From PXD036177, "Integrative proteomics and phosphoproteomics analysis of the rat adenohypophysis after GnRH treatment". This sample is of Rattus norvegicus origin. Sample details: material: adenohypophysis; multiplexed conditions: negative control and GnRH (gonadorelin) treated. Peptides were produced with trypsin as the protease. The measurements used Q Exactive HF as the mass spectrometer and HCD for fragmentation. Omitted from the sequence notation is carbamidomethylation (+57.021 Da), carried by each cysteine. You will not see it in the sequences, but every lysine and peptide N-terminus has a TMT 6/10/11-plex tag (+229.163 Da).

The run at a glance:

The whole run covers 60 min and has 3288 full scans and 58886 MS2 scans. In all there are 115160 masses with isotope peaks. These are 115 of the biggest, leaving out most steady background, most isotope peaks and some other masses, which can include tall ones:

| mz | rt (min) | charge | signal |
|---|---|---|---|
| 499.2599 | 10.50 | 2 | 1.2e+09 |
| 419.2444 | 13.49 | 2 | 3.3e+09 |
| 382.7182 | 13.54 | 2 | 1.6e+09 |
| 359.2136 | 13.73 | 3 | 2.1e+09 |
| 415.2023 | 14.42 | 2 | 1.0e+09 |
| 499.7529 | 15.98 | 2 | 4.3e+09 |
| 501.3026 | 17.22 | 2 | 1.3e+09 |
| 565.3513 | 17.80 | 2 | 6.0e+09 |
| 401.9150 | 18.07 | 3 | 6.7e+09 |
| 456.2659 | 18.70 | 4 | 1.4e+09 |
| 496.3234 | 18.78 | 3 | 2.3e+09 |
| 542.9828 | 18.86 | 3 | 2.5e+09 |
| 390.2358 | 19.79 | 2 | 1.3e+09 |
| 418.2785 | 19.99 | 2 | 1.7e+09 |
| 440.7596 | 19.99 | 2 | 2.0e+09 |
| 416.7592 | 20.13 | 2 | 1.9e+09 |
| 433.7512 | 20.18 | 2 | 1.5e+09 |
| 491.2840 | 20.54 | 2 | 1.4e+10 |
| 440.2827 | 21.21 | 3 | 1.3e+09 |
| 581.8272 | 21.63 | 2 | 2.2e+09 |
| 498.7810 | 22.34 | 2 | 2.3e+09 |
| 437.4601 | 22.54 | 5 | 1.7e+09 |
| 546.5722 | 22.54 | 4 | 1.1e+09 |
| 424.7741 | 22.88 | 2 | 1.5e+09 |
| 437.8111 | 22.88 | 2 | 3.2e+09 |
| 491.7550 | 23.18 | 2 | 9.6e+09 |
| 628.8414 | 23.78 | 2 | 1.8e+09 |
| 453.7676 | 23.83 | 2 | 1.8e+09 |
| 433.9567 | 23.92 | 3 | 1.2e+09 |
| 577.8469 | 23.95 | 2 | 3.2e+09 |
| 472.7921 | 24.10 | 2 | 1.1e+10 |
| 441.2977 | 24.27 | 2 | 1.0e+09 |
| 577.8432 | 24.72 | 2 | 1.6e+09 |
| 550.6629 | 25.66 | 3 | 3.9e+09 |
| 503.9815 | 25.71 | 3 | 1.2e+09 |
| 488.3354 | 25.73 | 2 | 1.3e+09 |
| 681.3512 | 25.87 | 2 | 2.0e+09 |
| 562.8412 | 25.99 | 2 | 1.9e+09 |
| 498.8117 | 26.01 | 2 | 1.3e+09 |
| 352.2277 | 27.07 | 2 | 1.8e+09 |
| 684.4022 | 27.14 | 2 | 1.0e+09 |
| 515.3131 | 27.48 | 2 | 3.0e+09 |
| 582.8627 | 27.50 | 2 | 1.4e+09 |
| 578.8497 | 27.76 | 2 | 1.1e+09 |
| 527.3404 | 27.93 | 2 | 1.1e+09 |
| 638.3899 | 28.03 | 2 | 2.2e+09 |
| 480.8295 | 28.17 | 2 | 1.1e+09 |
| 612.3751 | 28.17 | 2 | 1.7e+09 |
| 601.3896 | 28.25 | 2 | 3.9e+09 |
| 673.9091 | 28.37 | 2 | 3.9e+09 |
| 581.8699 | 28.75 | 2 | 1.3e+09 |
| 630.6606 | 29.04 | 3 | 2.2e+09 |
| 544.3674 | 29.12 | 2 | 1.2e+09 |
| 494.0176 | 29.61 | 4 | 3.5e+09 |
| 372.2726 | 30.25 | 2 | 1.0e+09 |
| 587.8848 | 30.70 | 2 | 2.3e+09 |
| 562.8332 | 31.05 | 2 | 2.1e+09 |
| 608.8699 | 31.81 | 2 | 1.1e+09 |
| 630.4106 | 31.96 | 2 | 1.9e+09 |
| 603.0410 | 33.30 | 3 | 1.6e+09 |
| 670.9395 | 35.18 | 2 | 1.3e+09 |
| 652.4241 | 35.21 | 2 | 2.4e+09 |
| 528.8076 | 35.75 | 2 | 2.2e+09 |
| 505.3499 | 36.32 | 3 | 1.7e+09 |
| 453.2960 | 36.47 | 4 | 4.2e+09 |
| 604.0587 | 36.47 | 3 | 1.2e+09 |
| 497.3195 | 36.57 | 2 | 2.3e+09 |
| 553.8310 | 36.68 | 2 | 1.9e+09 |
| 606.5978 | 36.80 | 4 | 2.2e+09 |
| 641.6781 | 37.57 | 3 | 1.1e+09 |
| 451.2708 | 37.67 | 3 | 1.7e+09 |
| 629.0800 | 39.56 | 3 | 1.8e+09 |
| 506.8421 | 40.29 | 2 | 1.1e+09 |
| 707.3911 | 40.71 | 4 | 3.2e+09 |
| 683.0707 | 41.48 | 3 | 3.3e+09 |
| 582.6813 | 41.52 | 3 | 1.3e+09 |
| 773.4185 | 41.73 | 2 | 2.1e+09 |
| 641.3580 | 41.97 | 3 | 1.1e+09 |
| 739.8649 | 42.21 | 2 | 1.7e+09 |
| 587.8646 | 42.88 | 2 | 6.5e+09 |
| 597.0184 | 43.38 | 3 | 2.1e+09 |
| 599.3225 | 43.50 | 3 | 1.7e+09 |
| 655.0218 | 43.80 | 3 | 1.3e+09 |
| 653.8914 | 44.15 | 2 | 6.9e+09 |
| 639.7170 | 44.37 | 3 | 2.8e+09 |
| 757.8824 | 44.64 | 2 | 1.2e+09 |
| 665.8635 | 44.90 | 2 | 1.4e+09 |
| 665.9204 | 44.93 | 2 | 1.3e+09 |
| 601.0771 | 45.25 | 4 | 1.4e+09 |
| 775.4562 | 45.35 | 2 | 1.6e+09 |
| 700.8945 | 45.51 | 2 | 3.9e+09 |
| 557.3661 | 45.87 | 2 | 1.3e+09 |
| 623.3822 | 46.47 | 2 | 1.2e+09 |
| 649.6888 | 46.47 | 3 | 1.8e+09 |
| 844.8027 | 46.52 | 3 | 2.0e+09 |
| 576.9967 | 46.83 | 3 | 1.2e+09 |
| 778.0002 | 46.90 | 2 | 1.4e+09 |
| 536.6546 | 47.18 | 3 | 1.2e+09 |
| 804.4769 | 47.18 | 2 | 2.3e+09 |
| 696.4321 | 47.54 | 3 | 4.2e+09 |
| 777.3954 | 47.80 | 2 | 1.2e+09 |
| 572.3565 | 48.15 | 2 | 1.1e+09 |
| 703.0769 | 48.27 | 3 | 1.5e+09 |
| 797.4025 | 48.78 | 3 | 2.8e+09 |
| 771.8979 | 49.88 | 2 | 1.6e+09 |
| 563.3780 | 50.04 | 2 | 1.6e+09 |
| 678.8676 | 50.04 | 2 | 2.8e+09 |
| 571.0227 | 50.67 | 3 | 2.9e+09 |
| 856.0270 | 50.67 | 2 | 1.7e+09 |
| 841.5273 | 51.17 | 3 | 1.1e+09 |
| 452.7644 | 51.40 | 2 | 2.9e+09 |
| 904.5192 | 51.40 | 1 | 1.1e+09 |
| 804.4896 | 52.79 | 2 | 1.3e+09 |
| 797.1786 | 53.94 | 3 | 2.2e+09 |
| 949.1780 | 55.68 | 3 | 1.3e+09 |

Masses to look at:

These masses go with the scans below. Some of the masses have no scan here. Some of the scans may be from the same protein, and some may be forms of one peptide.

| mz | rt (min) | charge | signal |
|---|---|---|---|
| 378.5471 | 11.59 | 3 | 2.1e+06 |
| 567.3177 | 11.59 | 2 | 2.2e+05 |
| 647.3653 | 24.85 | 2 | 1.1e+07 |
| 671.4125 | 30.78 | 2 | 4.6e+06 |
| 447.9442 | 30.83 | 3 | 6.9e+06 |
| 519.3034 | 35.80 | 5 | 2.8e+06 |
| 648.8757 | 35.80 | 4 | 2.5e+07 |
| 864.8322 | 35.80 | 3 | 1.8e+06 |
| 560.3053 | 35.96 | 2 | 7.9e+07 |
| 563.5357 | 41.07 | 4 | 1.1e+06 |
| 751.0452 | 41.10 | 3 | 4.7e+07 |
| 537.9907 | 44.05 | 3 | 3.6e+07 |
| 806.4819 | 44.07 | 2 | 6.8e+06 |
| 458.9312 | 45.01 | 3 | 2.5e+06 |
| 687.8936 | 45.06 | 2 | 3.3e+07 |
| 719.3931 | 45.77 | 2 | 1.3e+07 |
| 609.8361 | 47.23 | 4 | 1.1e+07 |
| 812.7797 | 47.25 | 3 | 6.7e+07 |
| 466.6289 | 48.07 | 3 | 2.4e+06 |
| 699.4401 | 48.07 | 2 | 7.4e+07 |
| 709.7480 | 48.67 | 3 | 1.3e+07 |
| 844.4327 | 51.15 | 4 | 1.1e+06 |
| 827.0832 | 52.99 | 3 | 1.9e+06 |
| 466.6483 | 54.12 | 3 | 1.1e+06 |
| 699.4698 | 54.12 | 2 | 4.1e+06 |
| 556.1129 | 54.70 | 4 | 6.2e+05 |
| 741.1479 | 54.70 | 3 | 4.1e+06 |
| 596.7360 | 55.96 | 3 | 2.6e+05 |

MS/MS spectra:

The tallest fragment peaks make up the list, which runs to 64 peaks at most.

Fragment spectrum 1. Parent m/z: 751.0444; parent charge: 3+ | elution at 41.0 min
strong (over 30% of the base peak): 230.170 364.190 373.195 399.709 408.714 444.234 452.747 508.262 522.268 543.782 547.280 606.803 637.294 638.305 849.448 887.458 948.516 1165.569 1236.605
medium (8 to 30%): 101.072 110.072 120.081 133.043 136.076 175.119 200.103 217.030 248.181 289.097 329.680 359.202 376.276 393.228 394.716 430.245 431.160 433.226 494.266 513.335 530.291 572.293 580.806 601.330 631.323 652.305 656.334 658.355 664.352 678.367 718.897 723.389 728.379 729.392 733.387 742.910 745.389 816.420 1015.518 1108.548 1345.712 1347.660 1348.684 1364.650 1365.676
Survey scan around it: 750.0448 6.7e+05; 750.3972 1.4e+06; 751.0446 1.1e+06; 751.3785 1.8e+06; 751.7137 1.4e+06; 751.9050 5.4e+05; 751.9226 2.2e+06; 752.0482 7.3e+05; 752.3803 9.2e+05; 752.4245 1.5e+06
Ion assignments: 175.119 (y1), 522.268 (y4), 637.294 (y5), 849.448 (y7), 948.516 (y8), 1108.548 (y9), 1165.569 (y10), 1236.605 (y11), 530.291 (b2), 601.330 (b3), 658.355 (b4), 329.680 (b4++), 745.389 (b5), 373.195 (b5++), 816.420 (b6), 408.714 (b6++), 887.458 (b7), 444.234 (b7++), 1015.518 (b8), 508.262 (b8++), 543.782 (b9++), 572.293 (b10++), 652.305 (b11++), 364.190 (b5-H2O++), 399.709 (b6-H2O++), 200.103 (AQ internal), 289.097 (AGC internal), 101.072 (Imm-Q), 110.072 (Imm-H), 120.081 (Imm-F), 133.043 (Imm-C(cam)), 136.076 (Imm-Y), 230.170 (cleaved tag)
Call: YHAGSAAQAGCVVLDEAFR
Est. probability: 99%
Close rivals: none found
Protein: Beta-hexosaminidase subunit alpha (Hexa, Q641X3)

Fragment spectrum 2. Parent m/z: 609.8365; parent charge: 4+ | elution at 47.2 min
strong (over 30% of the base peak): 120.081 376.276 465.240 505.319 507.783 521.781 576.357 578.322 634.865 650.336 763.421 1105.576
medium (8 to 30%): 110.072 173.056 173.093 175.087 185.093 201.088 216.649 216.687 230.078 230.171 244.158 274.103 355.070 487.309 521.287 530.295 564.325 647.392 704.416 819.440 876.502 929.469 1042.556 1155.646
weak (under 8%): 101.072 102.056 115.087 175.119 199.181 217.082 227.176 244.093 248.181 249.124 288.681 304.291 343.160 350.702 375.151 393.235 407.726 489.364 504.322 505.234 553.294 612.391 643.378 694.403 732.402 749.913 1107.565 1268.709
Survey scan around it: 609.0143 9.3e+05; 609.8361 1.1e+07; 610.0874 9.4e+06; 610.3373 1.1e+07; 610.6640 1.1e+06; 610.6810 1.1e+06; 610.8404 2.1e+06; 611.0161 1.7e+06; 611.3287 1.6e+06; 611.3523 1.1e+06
Ion assignments: 376.276 (y1), 505.319 (y2), 576.357 (y3), 288.681 (y3++), 647.392 (y4), 704.416 (y5), 819.440 (y6), 393.235 (b1), 530.295 (b2), 643.378 (b3), 350.702 (b4++), 407.726 (b5++), 929.469 (b6), 465.240 (b6++), 1042.556 (b7), 521.781 (b7++), 1155.646 (b8), 578.322 (b8++), 1268.709 (b9), 634.865 (b9++), 487.309 (y2-H2O), 244.158 (y2-H2O++), 749.913 (b11-H2O++), 173.056 (DG internal), 173.093 (AE-CO internal), 199.181 (II-CO internal), 201.088 (AE internal), 217.082 (TD internal), 227.176 (II internal), 230.078 (ND internal), 244.093 (DGA internal), 249.124 (FT internal), 274.103 (TDG internal), 343.160 (NDI internal), 375.151 (TTDG internal), 102.056 (Imm-E), 110.072 (Imm-H), 120.081 (Imm-F), 230.171 (cleaved tag)
Call: YHLGNDIILFTTDGAAEK
Est. probability: 99%
Close rivals: none found
Protein: Beta-galactosidase (Glb1, A6I3N5)

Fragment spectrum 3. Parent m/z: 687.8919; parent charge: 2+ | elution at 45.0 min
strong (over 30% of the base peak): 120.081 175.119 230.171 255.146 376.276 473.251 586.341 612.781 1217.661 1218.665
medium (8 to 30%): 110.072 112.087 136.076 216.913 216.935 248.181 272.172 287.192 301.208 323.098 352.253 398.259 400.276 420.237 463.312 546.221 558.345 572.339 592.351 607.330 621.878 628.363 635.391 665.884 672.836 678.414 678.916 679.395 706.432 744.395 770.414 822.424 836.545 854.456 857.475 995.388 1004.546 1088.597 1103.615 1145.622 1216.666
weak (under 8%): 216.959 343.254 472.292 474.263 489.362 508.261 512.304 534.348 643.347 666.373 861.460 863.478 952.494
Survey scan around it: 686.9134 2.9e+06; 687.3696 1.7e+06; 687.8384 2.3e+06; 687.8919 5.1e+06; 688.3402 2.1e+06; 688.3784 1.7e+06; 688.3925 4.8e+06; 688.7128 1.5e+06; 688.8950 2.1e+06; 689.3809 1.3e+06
Ion assignments: 175.119 (y1), 272.172 (y2), 863.478 (y7), 1088.597 (y9), 287.192 (b1), 512.304 (b3), 643.347 (b4), 744.395 (b5), 857.475 (b6), 1004.546 (b7), 1103.615 (b8), 255.146 (y2-NH3), 112.087 (Imm-R-NH3), 120.081 (Imm-F), 230.171 (cleaved tag)
Call: GPQMTLFVPR
Est. probability: 99%
Close rivals: none found
Protein: Beta-galactosidase (Glb1, A6I3N5)
Probably co-isolated: NGNLPEFGDAIATASK (3+, m/z 688.38): 376.276 (y1), 463.312 (y2), 534.348 (y3), 628.363 (b4), 635.391 (y4), 706.432 (y5), 854.456 (b6)

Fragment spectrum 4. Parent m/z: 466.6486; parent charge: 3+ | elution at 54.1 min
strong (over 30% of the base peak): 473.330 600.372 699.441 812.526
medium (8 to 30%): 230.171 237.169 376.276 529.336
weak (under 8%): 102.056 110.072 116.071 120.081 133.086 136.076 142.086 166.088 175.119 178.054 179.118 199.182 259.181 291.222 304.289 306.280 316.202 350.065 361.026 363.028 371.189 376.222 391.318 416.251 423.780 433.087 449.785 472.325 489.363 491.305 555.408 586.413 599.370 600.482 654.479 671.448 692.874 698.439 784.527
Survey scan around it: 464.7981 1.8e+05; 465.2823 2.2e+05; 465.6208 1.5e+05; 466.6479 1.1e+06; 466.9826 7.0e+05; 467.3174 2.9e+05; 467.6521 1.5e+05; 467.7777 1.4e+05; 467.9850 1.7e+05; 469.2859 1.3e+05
Ion assignments: 376.276 (y1), 473.330 (y2), 237.169 (y2++), 586.413 (y3), 416.251 (b1), 529.336 (b2), 600.372 (b3), 699.441 (b4), 812.526 (b5), 671.448 (a4), 784.527 (a5), 230.171 (cleaved tag)
Call: WLAVLLPK
Est. probability: 99%
Close rivals: none found
Protein: Beta-galactosidase (Glb1, A6I3N5)

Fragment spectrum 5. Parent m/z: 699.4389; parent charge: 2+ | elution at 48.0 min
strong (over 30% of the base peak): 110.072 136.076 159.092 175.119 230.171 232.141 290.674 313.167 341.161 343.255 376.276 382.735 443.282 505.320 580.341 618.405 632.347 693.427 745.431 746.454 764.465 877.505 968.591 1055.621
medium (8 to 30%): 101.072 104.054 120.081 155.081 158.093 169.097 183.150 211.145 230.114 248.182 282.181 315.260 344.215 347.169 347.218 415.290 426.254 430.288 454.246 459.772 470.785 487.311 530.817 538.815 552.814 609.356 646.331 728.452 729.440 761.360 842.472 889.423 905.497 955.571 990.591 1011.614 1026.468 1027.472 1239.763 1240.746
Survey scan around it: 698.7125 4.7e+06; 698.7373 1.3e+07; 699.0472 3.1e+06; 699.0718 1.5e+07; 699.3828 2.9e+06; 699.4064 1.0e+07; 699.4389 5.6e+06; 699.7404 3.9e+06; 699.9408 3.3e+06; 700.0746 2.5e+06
Ion assignments: 175.119 (y1), 968.591 (y9), 1055.621 (y10), 343.255 (b1), 430.288 (b2), 1011.614 (b8), 158.093 (y1-NH3), 315.260 (a1), 101.072 (Imm-Q), 230.171 (cleaved tag)
Call: LSPQTLAAIVR
Est. probability: 90%
Close rivals: none found
Protein: Grancalcin (Gca, D3ZYI0)

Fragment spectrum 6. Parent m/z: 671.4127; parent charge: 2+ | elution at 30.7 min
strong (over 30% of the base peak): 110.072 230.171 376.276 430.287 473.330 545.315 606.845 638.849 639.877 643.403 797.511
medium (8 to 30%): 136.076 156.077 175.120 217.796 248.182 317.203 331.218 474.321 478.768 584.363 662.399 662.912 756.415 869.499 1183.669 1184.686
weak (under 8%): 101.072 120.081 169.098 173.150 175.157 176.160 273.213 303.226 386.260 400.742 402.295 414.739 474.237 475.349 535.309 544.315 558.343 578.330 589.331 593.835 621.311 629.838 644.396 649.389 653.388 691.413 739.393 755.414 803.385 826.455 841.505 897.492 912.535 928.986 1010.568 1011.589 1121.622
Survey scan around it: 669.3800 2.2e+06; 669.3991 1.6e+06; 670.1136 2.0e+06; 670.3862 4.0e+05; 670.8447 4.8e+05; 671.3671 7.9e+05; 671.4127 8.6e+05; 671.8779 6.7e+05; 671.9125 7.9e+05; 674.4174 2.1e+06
Ion assignments: 376.276 (y1), 473.330 (y2), 797.511 (y5), 912.535 (y6), 331.218 (b1), 430.287 (b2), 545.315 (b3), 756.415 (b5), 869.499 (b6), 303.226 (a1), 402.295 (a2), 841.505 (a6), 230.171 (cleaved tag)
Call: TVDPNIPK
Est. probability: 99%
Close rivals: none found
Protein: Palmitoyl thioesterase CPT1C (Cpt1c, F1LN46)

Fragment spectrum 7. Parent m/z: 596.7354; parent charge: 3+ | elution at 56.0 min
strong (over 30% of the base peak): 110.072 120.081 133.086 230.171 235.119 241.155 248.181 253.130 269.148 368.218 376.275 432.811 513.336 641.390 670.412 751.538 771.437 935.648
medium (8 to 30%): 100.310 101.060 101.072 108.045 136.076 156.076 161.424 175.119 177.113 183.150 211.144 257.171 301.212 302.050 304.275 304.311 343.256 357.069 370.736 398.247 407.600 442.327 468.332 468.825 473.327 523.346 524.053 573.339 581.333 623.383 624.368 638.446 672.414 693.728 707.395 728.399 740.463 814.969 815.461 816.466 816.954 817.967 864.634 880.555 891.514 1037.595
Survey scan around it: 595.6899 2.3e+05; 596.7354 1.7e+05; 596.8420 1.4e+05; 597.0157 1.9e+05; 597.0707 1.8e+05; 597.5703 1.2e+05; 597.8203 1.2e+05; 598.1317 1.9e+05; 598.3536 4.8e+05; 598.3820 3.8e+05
Ion assignments: 376.275 (y1), 513.336 (y2), 257.171 (y2++), 641.390 (y3), 740.463 (y4), 370.736 (y4++), 343.256 (b1), 442.327 (b2), 638.446 (b4), 751.538 (b5), 935.648 (b7), 623.383 (y3-H2O), 624.368 (y3-NH3), 101.072 (Imm-Q), 110.072 (Imm-H), 230.171 (cleaved tag)
Call: LVPVLLAIVQHK
Est. probability: 99%
Close rivals: none found
Protein: HEAT repeat-containing protein 1 (Heatr1, M0R3U0)

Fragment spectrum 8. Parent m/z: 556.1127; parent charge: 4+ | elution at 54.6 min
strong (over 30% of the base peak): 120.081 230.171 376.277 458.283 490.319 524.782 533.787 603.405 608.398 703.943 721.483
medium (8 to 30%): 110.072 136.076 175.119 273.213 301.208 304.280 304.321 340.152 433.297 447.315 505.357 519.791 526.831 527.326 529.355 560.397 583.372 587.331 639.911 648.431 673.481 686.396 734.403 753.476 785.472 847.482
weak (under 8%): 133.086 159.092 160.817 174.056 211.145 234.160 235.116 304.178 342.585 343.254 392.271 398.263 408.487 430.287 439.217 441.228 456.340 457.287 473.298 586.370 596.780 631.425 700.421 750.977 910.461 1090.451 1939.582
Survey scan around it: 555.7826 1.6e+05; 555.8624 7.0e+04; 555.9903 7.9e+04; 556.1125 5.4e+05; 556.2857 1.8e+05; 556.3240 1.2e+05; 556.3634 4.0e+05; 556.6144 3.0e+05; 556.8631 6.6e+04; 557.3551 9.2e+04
Ion assignments: 376.277 (y1), 490.319 (y2), 603.405 (y3), 750.977 (y11++), 301.208 (b1), 398.263 (b2), 608.398 (b4), 721.483 (b5), 526.831 (b8++), 583.372 (b9++), 639.911 (b10++), 703.943 (b11++), 753.476 (b12++), 473.298 (y2-NH3), 273.213 (a1), 211.145 (PI internal), 686.396 (PPHLLQ internal), 110.072 (Imm-H), 230.171 (cleaved tag)
Call: APPILPPHLLQVILNK
Est. probability: 99%
Close rivals: none found
Protein: 5'-AMP-activated protein kinase subunit beta-1 (Prkab1, P80386)

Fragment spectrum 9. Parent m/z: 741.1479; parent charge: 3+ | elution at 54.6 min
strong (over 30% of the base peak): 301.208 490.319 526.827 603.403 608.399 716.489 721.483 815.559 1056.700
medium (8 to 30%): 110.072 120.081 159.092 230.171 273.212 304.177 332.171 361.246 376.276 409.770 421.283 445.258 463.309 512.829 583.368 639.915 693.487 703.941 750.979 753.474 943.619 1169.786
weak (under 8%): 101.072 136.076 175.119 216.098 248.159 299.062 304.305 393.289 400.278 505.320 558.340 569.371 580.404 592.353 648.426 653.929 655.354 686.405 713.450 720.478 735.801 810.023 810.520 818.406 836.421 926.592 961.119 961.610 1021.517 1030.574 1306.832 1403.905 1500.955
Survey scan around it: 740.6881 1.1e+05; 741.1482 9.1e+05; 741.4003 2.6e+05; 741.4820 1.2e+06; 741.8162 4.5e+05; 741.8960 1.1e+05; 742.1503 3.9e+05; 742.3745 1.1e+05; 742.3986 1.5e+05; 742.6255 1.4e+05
Same neutral mass as scan 8, at another charge and at about the same time. Shared peaks include scan 8's b9++, b10++, b11++, b12++, y1, y2, y3 and y11++.
Ion assignments: 376.276 (y1), 490.319 (y2), 603.403 (y3), 716.489 (y4), 815.559 (y5), 943.619 (y6), 1056.700 (y7), 1169.786 (y8), 1306.832 (y9), 653.929 (y9++), 1403.905 (y10), 1500.955 (y11), 750.979 (y11++), 961.119 (y15++), 301.208 (b1), 608.399 (b4), 721.483 (b5), 526.827 (b8++), 583.368 (b9++), 639.915 (b10++), 703.941 (b11++), 753.474 (b12++), 810.023 (b13++), 926.592 (y6-NH3), 273.212 (a1), 580.404 (a4), 693.487 (a5), 332.171 (PPH internal), 421.283 (PPIL internal), 445.258 (LPPH internal), 558.340 (PPHLL internal), 686.405 (PPHLLQ internal), 101.072 (Imm-Q), 110.072 (Imm-H), 230.171 (cleaved tag), 810.520 (b13++ isotope)
Call: APPILPPHLLQVILNK
Est. probability: 99%
Close rivals: none found
Protein: 5'-AMP-activated protein kinase subunit beta-1 (Prkab1, P80386)

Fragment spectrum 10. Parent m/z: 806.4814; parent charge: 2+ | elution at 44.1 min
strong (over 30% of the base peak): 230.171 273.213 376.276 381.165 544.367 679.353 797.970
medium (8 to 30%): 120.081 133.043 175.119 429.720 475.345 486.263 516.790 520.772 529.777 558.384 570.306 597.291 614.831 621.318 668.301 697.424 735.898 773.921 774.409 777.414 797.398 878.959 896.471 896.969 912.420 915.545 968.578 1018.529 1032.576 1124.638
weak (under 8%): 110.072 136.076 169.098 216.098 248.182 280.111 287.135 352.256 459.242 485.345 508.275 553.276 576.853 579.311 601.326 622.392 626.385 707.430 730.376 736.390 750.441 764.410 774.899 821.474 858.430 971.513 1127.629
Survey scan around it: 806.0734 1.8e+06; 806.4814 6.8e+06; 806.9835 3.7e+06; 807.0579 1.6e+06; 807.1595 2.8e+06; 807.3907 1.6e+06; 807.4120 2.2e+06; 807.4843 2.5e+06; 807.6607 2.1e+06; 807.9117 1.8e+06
Ion assignments: 175.119 (y1), 915.545 (y7), 1127.629 (y9), 485.345 (b2), 697.424 (b4), 576.853 (b8++), 626.385 (b9++), 797.970 (parent-NH3++), 230.171 (cleaved tag)
Call: VRPDTIIQVWR
Est. probability: 90%
Close rivals: none found
Protein: Beta-hexosaminidase subunit alpha (Hexa, Q641X3)
Probably co-isolated: AYHEQLSVAEITNACFEPANQM(ox)VK (4+, m/z 806.91): 376.276 (y1), 475.345 (y2), 730.376 (b4), 750.441 (y4), 858.430 (b5), 971.513 (b6), 1032.576 (y7)

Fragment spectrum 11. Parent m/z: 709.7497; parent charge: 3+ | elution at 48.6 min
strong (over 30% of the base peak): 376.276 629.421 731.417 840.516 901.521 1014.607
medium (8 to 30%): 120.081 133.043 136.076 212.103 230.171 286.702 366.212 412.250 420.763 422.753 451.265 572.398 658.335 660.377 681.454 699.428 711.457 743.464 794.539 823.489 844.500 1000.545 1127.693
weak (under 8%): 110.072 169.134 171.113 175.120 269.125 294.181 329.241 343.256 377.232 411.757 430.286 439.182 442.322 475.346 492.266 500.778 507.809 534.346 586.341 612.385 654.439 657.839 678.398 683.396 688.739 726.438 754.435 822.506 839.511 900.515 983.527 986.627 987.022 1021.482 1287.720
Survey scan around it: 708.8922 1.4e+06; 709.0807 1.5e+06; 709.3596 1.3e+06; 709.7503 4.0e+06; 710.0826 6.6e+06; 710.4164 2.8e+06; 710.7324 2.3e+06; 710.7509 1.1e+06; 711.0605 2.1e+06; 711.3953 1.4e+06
Ion assignments: 376.276 (y1), 475.346 (y2), 572.398 (y3), 286.702 (y3++), 629.421 (y4), 743.464 (y5), 840.516 (y6), 420.763 (y6++), 1000.545 (y7), 500.778 (y7++), 430.286 (b2), 660.377 (b4), 731.417 (b5), 844.500 (b6), 901.521 (b7), 1014.607 (b8), 1127.693 (b9), 1287.720 (b10), 726.438 (y5-NH3), 823.489 (y6-NH3), 412.250 (y6-NH3++), 983.527 (y7-NH3), 492.266 (y7-NH3++), 171.113 (LG internal), 212.103 (PN internal), 269.125 (PNG internal), 133.043 (Imm-C(cam)), 230.171 (cleaved tag)
Call: TVTEALGILCPNGPVK
Est. probability: 98%
Close rivals: none found
Protein: Beta-galactosidase (Glb1, A6I3N5)

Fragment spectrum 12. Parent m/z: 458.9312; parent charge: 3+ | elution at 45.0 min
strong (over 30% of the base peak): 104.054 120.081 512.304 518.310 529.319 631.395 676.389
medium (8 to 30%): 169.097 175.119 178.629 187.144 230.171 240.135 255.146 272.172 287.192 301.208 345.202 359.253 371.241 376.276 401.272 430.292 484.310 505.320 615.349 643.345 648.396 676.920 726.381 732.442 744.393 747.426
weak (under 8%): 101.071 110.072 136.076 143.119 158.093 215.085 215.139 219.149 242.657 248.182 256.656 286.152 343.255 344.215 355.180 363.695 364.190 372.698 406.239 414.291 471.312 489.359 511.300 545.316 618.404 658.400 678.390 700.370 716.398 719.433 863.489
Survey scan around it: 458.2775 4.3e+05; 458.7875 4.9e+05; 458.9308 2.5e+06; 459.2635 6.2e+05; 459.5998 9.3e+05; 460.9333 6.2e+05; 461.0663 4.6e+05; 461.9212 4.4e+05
The same neutral mass as scan 3, at another charge and at about the same time. Shared peaks include that scan's b1, b3, b4, b5, y1, y2 and y7.
Ion assignments: 175.119 (y1), 272.172 (y2), 371.241 (y3), 518.310 (y4), 631.395 (y5), 732.442 (y6), 863.489 (y7), 287.192 (b1), 512.304 (b3), 643.345 (b4), 744.393 (b5), 158.093 (y1-NH3), 255.146 (y2-NH3), 726.381 (b5-H2O), 484.310 (a3), 615.349 (a4), 716.398 (a5), 187.144 (TL-CO internal), 215.139 (TL internal), 101.071 (Imm-Q), 104.054 (Imm-M), 120.081 (Imm-F), 230.171 (cleaved tag)
Call: GPQMTLFVPR
Est. probability: 99%
Close rivals: none found
Protein: Beta-galactosidase (Glb1, A6I3N5)

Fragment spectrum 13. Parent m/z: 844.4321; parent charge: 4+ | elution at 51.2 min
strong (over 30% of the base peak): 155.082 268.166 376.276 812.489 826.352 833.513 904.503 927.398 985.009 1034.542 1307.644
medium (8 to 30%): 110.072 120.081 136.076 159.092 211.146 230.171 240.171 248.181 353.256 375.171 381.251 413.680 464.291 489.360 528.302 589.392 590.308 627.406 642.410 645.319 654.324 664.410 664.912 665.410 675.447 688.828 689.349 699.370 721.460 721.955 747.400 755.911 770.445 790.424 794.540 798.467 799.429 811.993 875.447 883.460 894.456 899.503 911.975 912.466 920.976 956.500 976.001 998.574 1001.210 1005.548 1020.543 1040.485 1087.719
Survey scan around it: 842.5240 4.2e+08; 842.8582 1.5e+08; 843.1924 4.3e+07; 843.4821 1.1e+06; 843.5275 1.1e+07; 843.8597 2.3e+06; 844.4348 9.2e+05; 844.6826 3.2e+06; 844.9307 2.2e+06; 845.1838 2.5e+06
Ion assignments: 826.352 (y7), 413.680 (y7++), 927.398 (y8), 1040.485 (y9), 1307.644 (y12), 654.324 (y12++), 642.410 (b4), 904.503 (b6), 1005.548 (b7), 699.370 (b11++), 755.911 (b12++), 799.429 (b13++), 920.976 (b15++), 956.500 (b16++), 985.009 (b17++), 1034.542 (b18++), 645.319 (y12-H2O++), 790.424 (b13-H2O++), 883.460 (b14-H2O++), 911.975 (b15-H2O++), 976.001 (b17-H2O++), 155.082 (PG internal), 268.166 (PGL internal), 381.251 (PGLL internal), 110.072 (Imm-H), 120.081 (Imm-F), 136.076 (Imm-Y), 159.092 (Imm-W), 230.171 (cleaved tag)
Call: VLAEFDTPGHTLSWGAGVPGLLTPCYSGSR
Est. probability: 90%
Close rivals: none found
Protein: Beta-hexosaminidase subunit alpha (Hexa, Q641X3)

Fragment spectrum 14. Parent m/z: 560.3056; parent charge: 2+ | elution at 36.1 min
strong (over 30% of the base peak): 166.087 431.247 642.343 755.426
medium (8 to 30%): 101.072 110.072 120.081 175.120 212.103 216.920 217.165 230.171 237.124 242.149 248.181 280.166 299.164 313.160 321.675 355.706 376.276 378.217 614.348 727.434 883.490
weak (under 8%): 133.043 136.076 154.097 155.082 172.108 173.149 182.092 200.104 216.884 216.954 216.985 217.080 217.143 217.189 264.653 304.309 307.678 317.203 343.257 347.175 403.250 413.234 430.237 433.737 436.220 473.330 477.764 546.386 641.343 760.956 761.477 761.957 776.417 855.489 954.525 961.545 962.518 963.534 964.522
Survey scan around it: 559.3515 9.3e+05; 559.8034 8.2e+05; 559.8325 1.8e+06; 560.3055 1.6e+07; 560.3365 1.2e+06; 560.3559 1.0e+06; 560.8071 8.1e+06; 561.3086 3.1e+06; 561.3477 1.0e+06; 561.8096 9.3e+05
Ion assignments: 166.087 (y1), 237.124 (y2), 317.203 (b1), 431.247 (b2), 642.343 (b4), 755.426 (b5), 883.490 (b6), 954.525 (b7), 347.175 (y3-H2O), 413.234 (b2-H2O), 403.250 (a2), 614.348 (a4), 727.434 (a5), 855.489 (a6), 172.108 (QA-CO internal), 200.104 (QA internal), 212.103 (NP internal), 242.149 (IQ internal), 101.072 (Imm-Q), 120.081 (Imm-F), 230.171 (cleaved tag)
Call: SNPNIQAF
Est. probability: 99%
Close rivals: none found
Protein: Beta-hexosaminidase subunit alpha (Hexa, Q641X3)

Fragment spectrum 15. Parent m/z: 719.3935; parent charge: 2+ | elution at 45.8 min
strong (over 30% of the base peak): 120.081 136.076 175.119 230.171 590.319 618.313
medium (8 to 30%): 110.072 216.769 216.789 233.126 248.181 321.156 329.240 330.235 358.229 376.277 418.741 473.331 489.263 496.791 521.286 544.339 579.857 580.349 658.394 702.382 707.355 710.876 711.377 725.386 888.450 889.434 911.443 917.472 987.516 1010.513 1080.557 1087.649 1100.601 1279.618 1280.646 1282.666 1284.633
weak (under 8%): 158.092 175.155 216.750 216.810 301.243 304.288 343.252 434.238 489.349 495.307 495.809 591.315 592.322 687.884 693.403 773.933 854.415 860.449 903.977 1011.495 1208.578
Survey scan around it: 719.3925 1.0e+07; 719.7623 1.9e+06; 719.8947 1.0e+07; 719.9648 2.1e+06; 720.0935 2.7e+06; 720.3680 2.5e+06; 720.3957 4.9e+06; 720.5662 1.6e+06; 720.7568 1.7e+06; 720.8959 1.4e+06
Ion assignments: 175.119 (y1), 1080.557 (y8), 358.229 (b1), 521.286 (b2), 725.386 (b4), 888.450 (b5), 987.516 (b6), 1100.601 (b7), 158.092 (y1-NH3), 321.156 (y2-NH3), 434.238 (y3-NH3), 330.235 (a1), 860.449 (a5), 710.876 (parent-NH3++), 120.081 (Imm-F), 136.076 (Imm-Y), 230.171 (cleaved tag), 711.377 (parent-NH3++ isotope)
Call: QYFGYVLYR
Est. probability: 99%
Close rivals: none found
Protein: Beta-galactosidase (Glb1, A6I3N5)

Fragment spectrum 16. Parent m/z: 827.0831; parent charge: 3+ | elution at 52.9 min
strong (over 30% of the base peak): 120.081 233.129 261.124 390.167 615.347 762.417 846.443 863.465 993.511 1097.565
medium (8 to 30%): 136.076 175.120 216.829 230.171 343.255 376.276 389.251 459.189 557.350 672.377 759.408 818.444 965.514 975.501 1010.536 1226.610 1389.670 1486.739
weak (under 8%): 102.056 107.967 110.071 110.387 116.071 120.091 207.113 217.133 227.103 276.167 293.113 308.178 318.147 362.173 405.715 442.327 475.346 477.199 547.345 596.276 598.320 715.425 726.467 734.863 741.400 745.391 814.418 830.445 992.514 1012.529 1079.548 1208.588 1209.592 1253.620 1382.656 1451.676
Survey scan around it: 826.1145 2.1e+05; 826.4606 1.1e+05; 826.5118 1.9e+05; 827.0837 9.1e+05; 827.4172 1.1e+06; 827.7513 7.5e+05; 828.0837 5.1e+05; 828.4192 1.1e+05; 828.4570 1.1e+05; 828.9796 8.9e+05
Ion assignments: 175.120 (y1), 276.167 (y2), 389.251 (y3), 615.347 (y5), 308.178 (y5++), 762.417 (y6), 863.465 (y7), 1010.536 (y8), 1097.565 (y9), 1226.610 (y10), 1389.670 (y11), 343.255 (b1), 442.327 (b2), 557.350 (b3), 672.377 (b4), 759.408 (b5), 846.443 (b6), 993.511 (b7), 1253.620 (b9), 598.320 (y5-NH3), 745.391 (y6-NH3), 992.514 (y8-H2O), 1079.548 (y9-H2O), 1208.588 (y10-H2O), 1209.592 (y10-NH3), 734.863 (y12-H2O++), 741.400 (b5-H2O), 975.501 (b7-H2O), 818.444 (a6), 965.514 (a7), 227.103 (PE internal), 233.129 (PY-CO internal), 261.124 (PY internal), 293.113 (YE internal), 390.167 (PYE internal), 477.199 (PYES internal), 102.056 (Imm-E), 120.081 (Imm-F), 136.076 (Imm-Y), 230.171 (cleaved tag)
Call: LVDDSSFPYESFTFPELTR
Est. probability: 99%
Close rivals: none found
Protein: Beta-hexosaminidase subunit alpha (Hexa, Q641X3)

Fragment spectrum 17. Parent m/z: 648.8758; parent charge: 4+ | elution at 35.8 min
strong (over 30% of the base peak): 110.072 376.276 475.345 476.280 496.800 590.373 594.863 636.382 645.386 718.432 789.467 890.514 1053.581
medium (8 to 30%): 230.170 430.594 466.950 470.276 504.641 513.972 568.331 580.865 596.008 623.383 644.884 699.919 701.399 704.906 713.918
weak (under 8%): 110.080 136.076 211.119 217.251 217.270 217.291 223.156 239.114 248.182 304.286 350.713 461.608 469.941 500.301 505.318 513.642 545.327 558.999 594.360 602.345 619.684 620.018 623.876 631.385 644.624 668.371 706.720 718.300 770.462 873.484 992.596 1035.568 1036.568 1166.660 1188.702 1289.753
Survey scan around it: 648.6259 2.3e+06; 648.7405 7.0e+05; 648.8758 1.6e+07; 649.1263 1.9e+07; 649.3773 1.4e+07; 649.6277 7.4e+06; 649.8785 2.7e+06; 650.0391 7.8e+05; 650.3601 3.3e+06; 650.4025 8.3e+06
Ion assignments: 376.276 (y1), 475.345 (y2), 590.373 (y3), 718.432 (y4), 789.467 (y5), 890.514 (y6), 1053.581 (y7), 1166.660 (y8), 992.596 (b5), 496.800 (b5++), 545.327 (b6++), 594.863 (b7++), 1289.753 (b8), 645.386 (b8++), 713.918 (b9++), 476.280 (b9+++), 770.462 (b10++), 513.972 (b10+++), 568.331 (b11+++), 668.371 (b14+++), 706.720 (b15+++), 701.399 (y4-NH3), 350.713 (y4-H2O++), 873.484 (y6-NH3), 1035.568 (y7-H2O), 636.382 (b8-H2O++), 704.906 (b9-H2O++), 644.624 (parent-NH3++++), 211.119 (TH-CO internal), 239.114 (TH internal), 110.072 (Imm-H), 136.076 (Imm-Y), 230.170 (cleaved tag), 1036.568 (y7-H2O isotope)
Call: KGSFNPVTHIYTAQDVK
Est. probability: 99%
Close rivals: none found
Protein: Beta-hexosaminidase subunit alpha (Hexa, Q641X3)

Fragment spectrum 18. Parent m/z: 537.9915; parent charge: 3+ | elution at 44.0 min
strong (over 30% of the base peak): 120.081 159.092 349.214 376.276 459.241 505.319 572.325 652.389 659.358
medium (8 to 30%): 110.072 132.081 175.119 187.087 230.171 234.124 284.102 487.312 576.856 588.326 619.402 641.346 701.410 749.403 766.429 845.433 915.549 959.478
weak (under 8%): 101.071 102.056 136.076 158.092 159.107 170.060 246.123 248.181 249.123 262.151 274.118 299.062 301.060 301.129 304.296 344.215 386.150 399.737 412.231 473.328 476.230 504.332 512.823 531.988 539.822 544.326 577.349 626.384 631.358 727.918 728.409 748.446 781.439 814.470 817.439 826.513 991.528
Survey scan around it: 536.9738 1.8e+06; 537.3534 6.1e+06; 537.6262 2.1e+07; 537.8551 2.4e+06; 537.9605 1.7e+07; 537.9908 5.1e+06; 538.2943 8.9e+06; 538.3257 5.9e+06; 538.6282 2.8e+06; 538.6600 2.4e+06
Same neutral mass as scan 10, in a different charge state and at about the same time. Recurring here: that scan's b8++, b9++, y1 and y7.
Ion assignments: 175.119 (y1), 588.326 (y4), 701.410 (y5), 915.549 (y7), 349.214 (b4++), 399.737 (b5++), 512.823 (b7++), 576.856 (b8++), 626.384 (b9++), 158.092 (y1-NH3), 781.439 (b5-NH3), 531.988 (parent-H2O+++), 101.071 (Imm-Q), 159.092 (Imm-W), 230.171 (cleaved tag)
Call: VRPDTIIQVWR
Est. probability: 99%
Close rivals: none found
Protein: Beta-hexosaminidase subunit alpha (Hexa, Q641X3)

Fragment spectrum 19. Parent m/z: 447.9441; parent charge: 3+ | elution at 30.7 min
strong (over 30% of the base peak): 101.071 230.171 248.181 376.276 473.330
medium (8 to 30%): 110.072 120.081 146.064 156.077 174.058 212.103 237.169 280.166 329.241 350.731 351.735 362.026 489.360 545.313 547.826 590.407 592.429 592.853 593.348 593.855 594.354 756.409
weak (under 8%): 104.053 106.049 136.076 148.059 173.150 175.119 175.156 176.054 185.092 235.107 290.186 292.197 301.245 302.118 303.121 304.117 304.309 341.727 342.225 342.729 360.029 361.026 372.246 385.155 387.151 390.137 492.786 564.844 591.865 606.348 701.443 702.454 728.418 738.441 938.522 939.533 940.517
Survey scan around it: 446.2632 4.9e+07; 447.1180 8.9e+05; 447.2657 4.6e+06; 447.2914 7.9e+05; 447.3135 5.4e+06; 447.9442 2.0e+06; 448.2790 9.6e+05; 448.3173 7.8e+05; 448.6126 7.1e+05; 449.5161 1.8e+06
Same neutral mass as scan 6, in a different charge state and at about the same time. Recurring here: scan 6's b3, b5, y1 and y2.
Ion assignments: 376.276 (y1), 473.330 (y2), 237.169 (y2++), 350.731 (y4++), 545.313 (b3), 756.409 (b5), 728.418 (a5), 230.171 (cleaved tag)
Call: TVDPNIPK
Est. probability: 95%
Close rivals: none found
Protein: Palmitoyl thioesterase CPT1C (Cpt1c, F1LN46)

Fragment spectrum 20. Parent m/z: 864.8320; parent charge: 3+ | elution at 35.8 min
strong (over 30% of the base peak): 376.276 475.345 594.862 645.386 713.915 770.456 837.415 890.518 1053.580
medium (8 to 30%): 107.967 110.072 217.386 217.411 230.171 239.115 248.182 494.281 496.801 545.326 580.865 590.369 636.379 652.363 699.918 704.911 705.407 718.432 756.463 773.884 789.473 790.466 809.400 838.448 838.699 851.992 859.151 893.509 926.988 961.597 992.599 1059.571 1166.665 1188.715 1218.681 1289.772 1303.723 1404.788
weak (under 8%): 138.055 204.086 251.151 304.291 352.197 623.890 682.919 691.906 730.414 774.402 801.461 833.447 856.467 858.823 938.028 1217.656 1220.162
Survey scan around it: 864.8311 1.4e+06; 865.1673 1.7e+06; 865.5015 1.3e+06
Same neutral mass as scan 17, at another charge and at about the same time. Recurring here: that scan's y1, y2, y3, y4, y5, y6, y7 and y8.
Ion assignments: 376.276 (y1), 475.345 (y2), 590.369 (y3), 718.432 (y4), 789.473 (y5), 890.518 (y6), 1053.580 (y7), 1166.665 (y8), 1303.723 (y9), 652.363 (y9++), 1404.788 (y10), 992.599 (b5), 496.801 (b5++), 545.326 (b6++), 1188.715 (b7), 594.862 (b7++), 1289.772 (b8), 645.386 (b8++), 713.915 (b9++), 770.456 (b10++), 851.992 (b11++), 938.028 (b13++), 1059.571 (b15++), 636.379 (b8-H2O++), 704.911 (b9-H2O++), 705.407 (b9-NH3++), 893.509 (b12-H2O++), 858.823 (parent-H2O+++), 859.151 (parent-NH3+++), 239.115 (TH internal), 251.151 (HI internal), 352.197 (THI internal), 110.072 (Imm-H), 230.171 (cleaved tag)
Call: KGSFNPVTHIYTAQDVK
Est. probability: 99%
Close rivals: none found
Protein: Beta-hexosaminidase subunit alpha (Hexa, Q641X3)

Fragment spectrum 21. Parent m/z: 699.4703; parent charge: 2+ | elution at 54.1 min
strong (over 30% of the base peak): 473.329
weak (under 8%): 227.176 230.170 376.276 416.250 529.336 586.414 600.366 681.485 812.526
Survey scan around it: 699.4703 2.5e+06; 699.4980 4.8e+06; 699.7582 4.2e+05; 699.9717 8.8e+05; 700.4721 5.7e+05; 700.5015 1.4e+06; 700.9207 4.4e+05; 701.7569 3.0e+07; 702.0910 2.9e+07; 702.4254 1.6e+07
Same neutral mass as scan 4, at another charge and at about the same time. Shared peaks include that scan's b1, b2, b3, b5, y1, y2 and y3.
Ion assignments: 376.276 (y1), 473.329 (y2), 586.414 (y3), 416.250 (b1), 529.336 (b2), 600.366 (b3), 812.526 (b5), 681.485 (y4-H2O), 227.176 (LL internal), 230.170 (cleaved tag)
Call: WLAVLLPK
Est. probability: 99%
Close rivals: none found
Protein: Beta-galactosidase (Glb1, A6I3N5)

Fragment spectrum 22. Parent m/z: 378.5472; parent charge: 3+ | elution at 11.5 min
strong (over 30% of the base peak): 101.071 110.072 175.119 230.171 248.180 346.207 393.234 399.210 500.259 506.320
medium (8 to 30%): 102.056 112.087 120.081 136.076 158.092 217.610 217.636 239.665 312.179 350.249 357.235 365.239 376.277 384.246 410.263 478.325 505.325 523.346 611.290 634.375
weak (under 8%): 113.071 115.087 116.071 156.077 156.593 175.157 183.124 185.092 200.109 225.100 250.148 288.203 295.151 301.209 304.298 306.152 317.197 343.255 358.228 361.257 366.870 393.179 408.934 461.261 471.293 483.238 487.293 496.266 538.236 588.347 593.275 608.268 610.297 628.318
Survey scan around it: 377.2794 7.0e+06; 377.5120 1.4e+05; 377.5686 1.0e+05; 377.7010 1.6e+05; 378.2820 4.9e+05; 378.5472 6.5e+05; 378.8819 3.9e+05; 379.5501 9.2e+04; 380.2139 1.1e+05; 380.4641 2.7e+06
Ion assignments: 175.119 (y1), 312.179 (y2), 156.593 (y2++), 399.210 (y3), 200.109 (y3++), 500.259 (y4), 628.318 (y5), 393.234 (b1), 506.320 (b2), 634.375 (b3), 158.092 (y1-NH3), 295.151 (y2-NH3), 611.290 (y5-NH3), 306.152 (y5-NH3++), 365.239 (a1), 478.325 (a2), 225.100 (SH internal), 101.071 (Imm-Q), 110.072 (Imm-H), 112.087 (Imm-R-NH3), 136.076 (Imm-Y), 230.171 (cleaved tag)
Call: YIQTSHR
Est. probability: 99%
Close rivals: none found
Protein: Beta-hexosaminidase subunit alpha (Hexa, Q641X3)

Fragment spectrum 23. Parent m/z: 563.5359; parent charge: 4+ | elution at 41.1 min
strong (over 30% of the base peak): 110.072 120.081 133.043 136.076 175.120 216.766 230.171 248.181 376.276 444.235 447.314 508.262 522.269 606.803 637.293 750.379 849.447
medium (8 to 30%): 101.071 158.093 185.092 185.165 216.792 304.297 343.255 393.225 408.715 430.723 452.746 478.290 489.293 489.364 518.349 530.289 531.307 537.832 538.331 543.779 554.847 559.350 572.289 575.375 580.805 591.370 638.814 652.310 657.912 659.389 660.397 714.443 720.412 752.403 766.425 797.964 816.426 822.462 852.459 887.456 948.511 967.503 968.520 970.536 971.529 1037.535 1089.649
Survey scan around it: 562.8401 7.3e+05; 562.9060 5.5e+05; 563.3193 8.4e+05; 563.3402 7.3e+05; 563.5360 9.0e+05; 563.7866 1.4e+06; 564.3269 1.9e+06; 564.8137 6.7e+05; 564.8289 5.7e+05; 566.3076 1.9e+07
Same neutral mass as scan 1, in a different charge state and at about the same time. Shared peaks include that scan's b9++, b10++, b11++, y1, y4, y5, y7 and y8.
Ion assignments: 175.120 (y1), 393.225 (y3), 522.269 (y4), 637.293 (y5), 750.379 (y6), 849.447 (y7), 948.511 (y8), 530.289 (b2), 816.426 (b6), 408.715 (b6++), 887.456 (b7), 444.235 (b7++), 508.262 (b8++), 543.779 (b9++), 572.289 (b10++), 652.310 (b11++), 158.093 (y1-NH3), 101.071 (Imm-Q), 110.072 (Imm-H), 120.081 (Imm-F), 133.043 (Imm-C(cam)), 136.076 (Imm-Y), 230.171 (cleaved tag)
Call: YHAGSAAQAGCVVLDEAFR
Est. probability: 99%
Close rivals: none found
Protein: Beta-hexosaminidase subunit alpha (Hexa, Q641X3)

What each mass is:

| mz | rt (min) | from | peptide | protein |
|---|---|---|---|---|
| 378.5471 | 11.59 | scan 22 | YIQTSHR | Hexa |
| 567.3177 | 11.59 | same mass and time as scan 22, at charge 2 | YIQTSHR | Hexa |
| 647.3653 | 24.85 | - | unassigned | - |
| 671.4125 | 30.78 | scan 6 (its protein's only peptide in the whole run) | TVDPNIPK | Cpt1c (rests on one peptide) |
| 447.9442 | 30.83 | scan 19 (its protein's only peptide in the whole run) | TVDPNIPK | Cpt1c (rests on one peptide) |
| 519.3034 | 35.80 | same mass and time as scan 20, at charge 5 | KGSFNPVTHIYTAQDVK | Hexa |
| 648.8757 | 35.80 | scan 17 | KGSFNPVTHIYTAQDVK | Hexa |
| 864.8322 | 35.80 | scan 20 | KGSFNPVTHIYTAQDVK | Hexa |
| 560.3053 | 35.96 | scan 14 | SNPNIQAF | Hexa |
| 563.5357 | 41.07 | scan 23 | YHAGSAAQAGCVVLDEAFR | Hexa |
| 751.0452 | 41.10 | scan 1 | YHAGSAAQAGCVVLDEAFR | Hexa |
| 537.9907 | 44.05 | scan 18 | VRPDTIIQVWR | Hexa |
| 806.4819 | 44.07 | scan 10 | VRPDTIIQVWR | Hexa |
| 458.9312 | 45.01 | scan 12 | GPQMTLFVPR | Glb1 |
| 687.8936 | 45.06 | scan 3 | GPQMTLFVPR | Glb1 |
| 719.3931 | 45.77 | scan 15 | QYFGYVLYR | Glb1 |
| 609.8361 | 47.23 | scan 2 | YHLGNDIILFTTDGAAEK | Glb1 |
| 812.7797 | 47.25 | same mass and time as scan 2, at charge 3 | YHLGNDIILFTTDGAAEK | Glb1 |
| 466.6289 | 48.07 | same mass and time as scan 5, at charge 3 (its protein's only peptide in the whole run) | LSPQTLAAIVR | Gca (rests on one peptide) |
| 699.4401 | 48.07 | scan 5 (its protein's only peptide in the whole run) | LSPQTLAAIVR | Gca (rests on one peptide) |
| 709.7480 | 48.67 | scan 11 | TVTEALGILCPNGPVK | Glb1 |
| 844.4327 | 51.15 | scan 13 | VLAEFDTPGHTLSWGAGVPGLLTPCYSGSR | Hexa |
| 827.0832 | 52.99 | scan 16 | LVDDSSFPYESFTFPELTR | Hexa |
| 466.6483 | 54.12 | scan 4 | WLAVLLPK | Glb1 |
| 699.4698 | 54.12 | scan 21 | WLAVLLPK | Glb1 |
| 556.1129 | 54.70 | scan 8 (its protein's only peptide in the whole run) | APPILPPHLLQVILNK | Prkab1 (rests on one peptide) |
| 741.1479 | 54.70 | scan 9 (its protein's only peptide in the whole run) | APPILPPHLLQVILNK | Prkab1 (rests on one peptide) |
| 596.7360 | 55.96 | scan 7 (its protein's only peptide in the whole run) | LVPVLLAIVQHK | Heatr1 (rests on one peptide) |

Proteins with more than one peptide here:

- Scans 1, 10, 13, 14, 16, 17, 18, 20, 22 and 23: 7 peptides of Beta-hexosaminidase subunit alpha (Hexa, Q641X3). These scans cover residues 29-35, 48-66, 205-240, 253-282, 331-338 and 382-392 of its 528 residues.
- Scans 2, 3, 4, 11, 12, 15 and 21: 5 peptides of Beta-galactosidase (Glb1, A6I3N5). These scans cover residues 162-169, 210-227, 385-400, 412-420 and 598-607 of its 647 residues.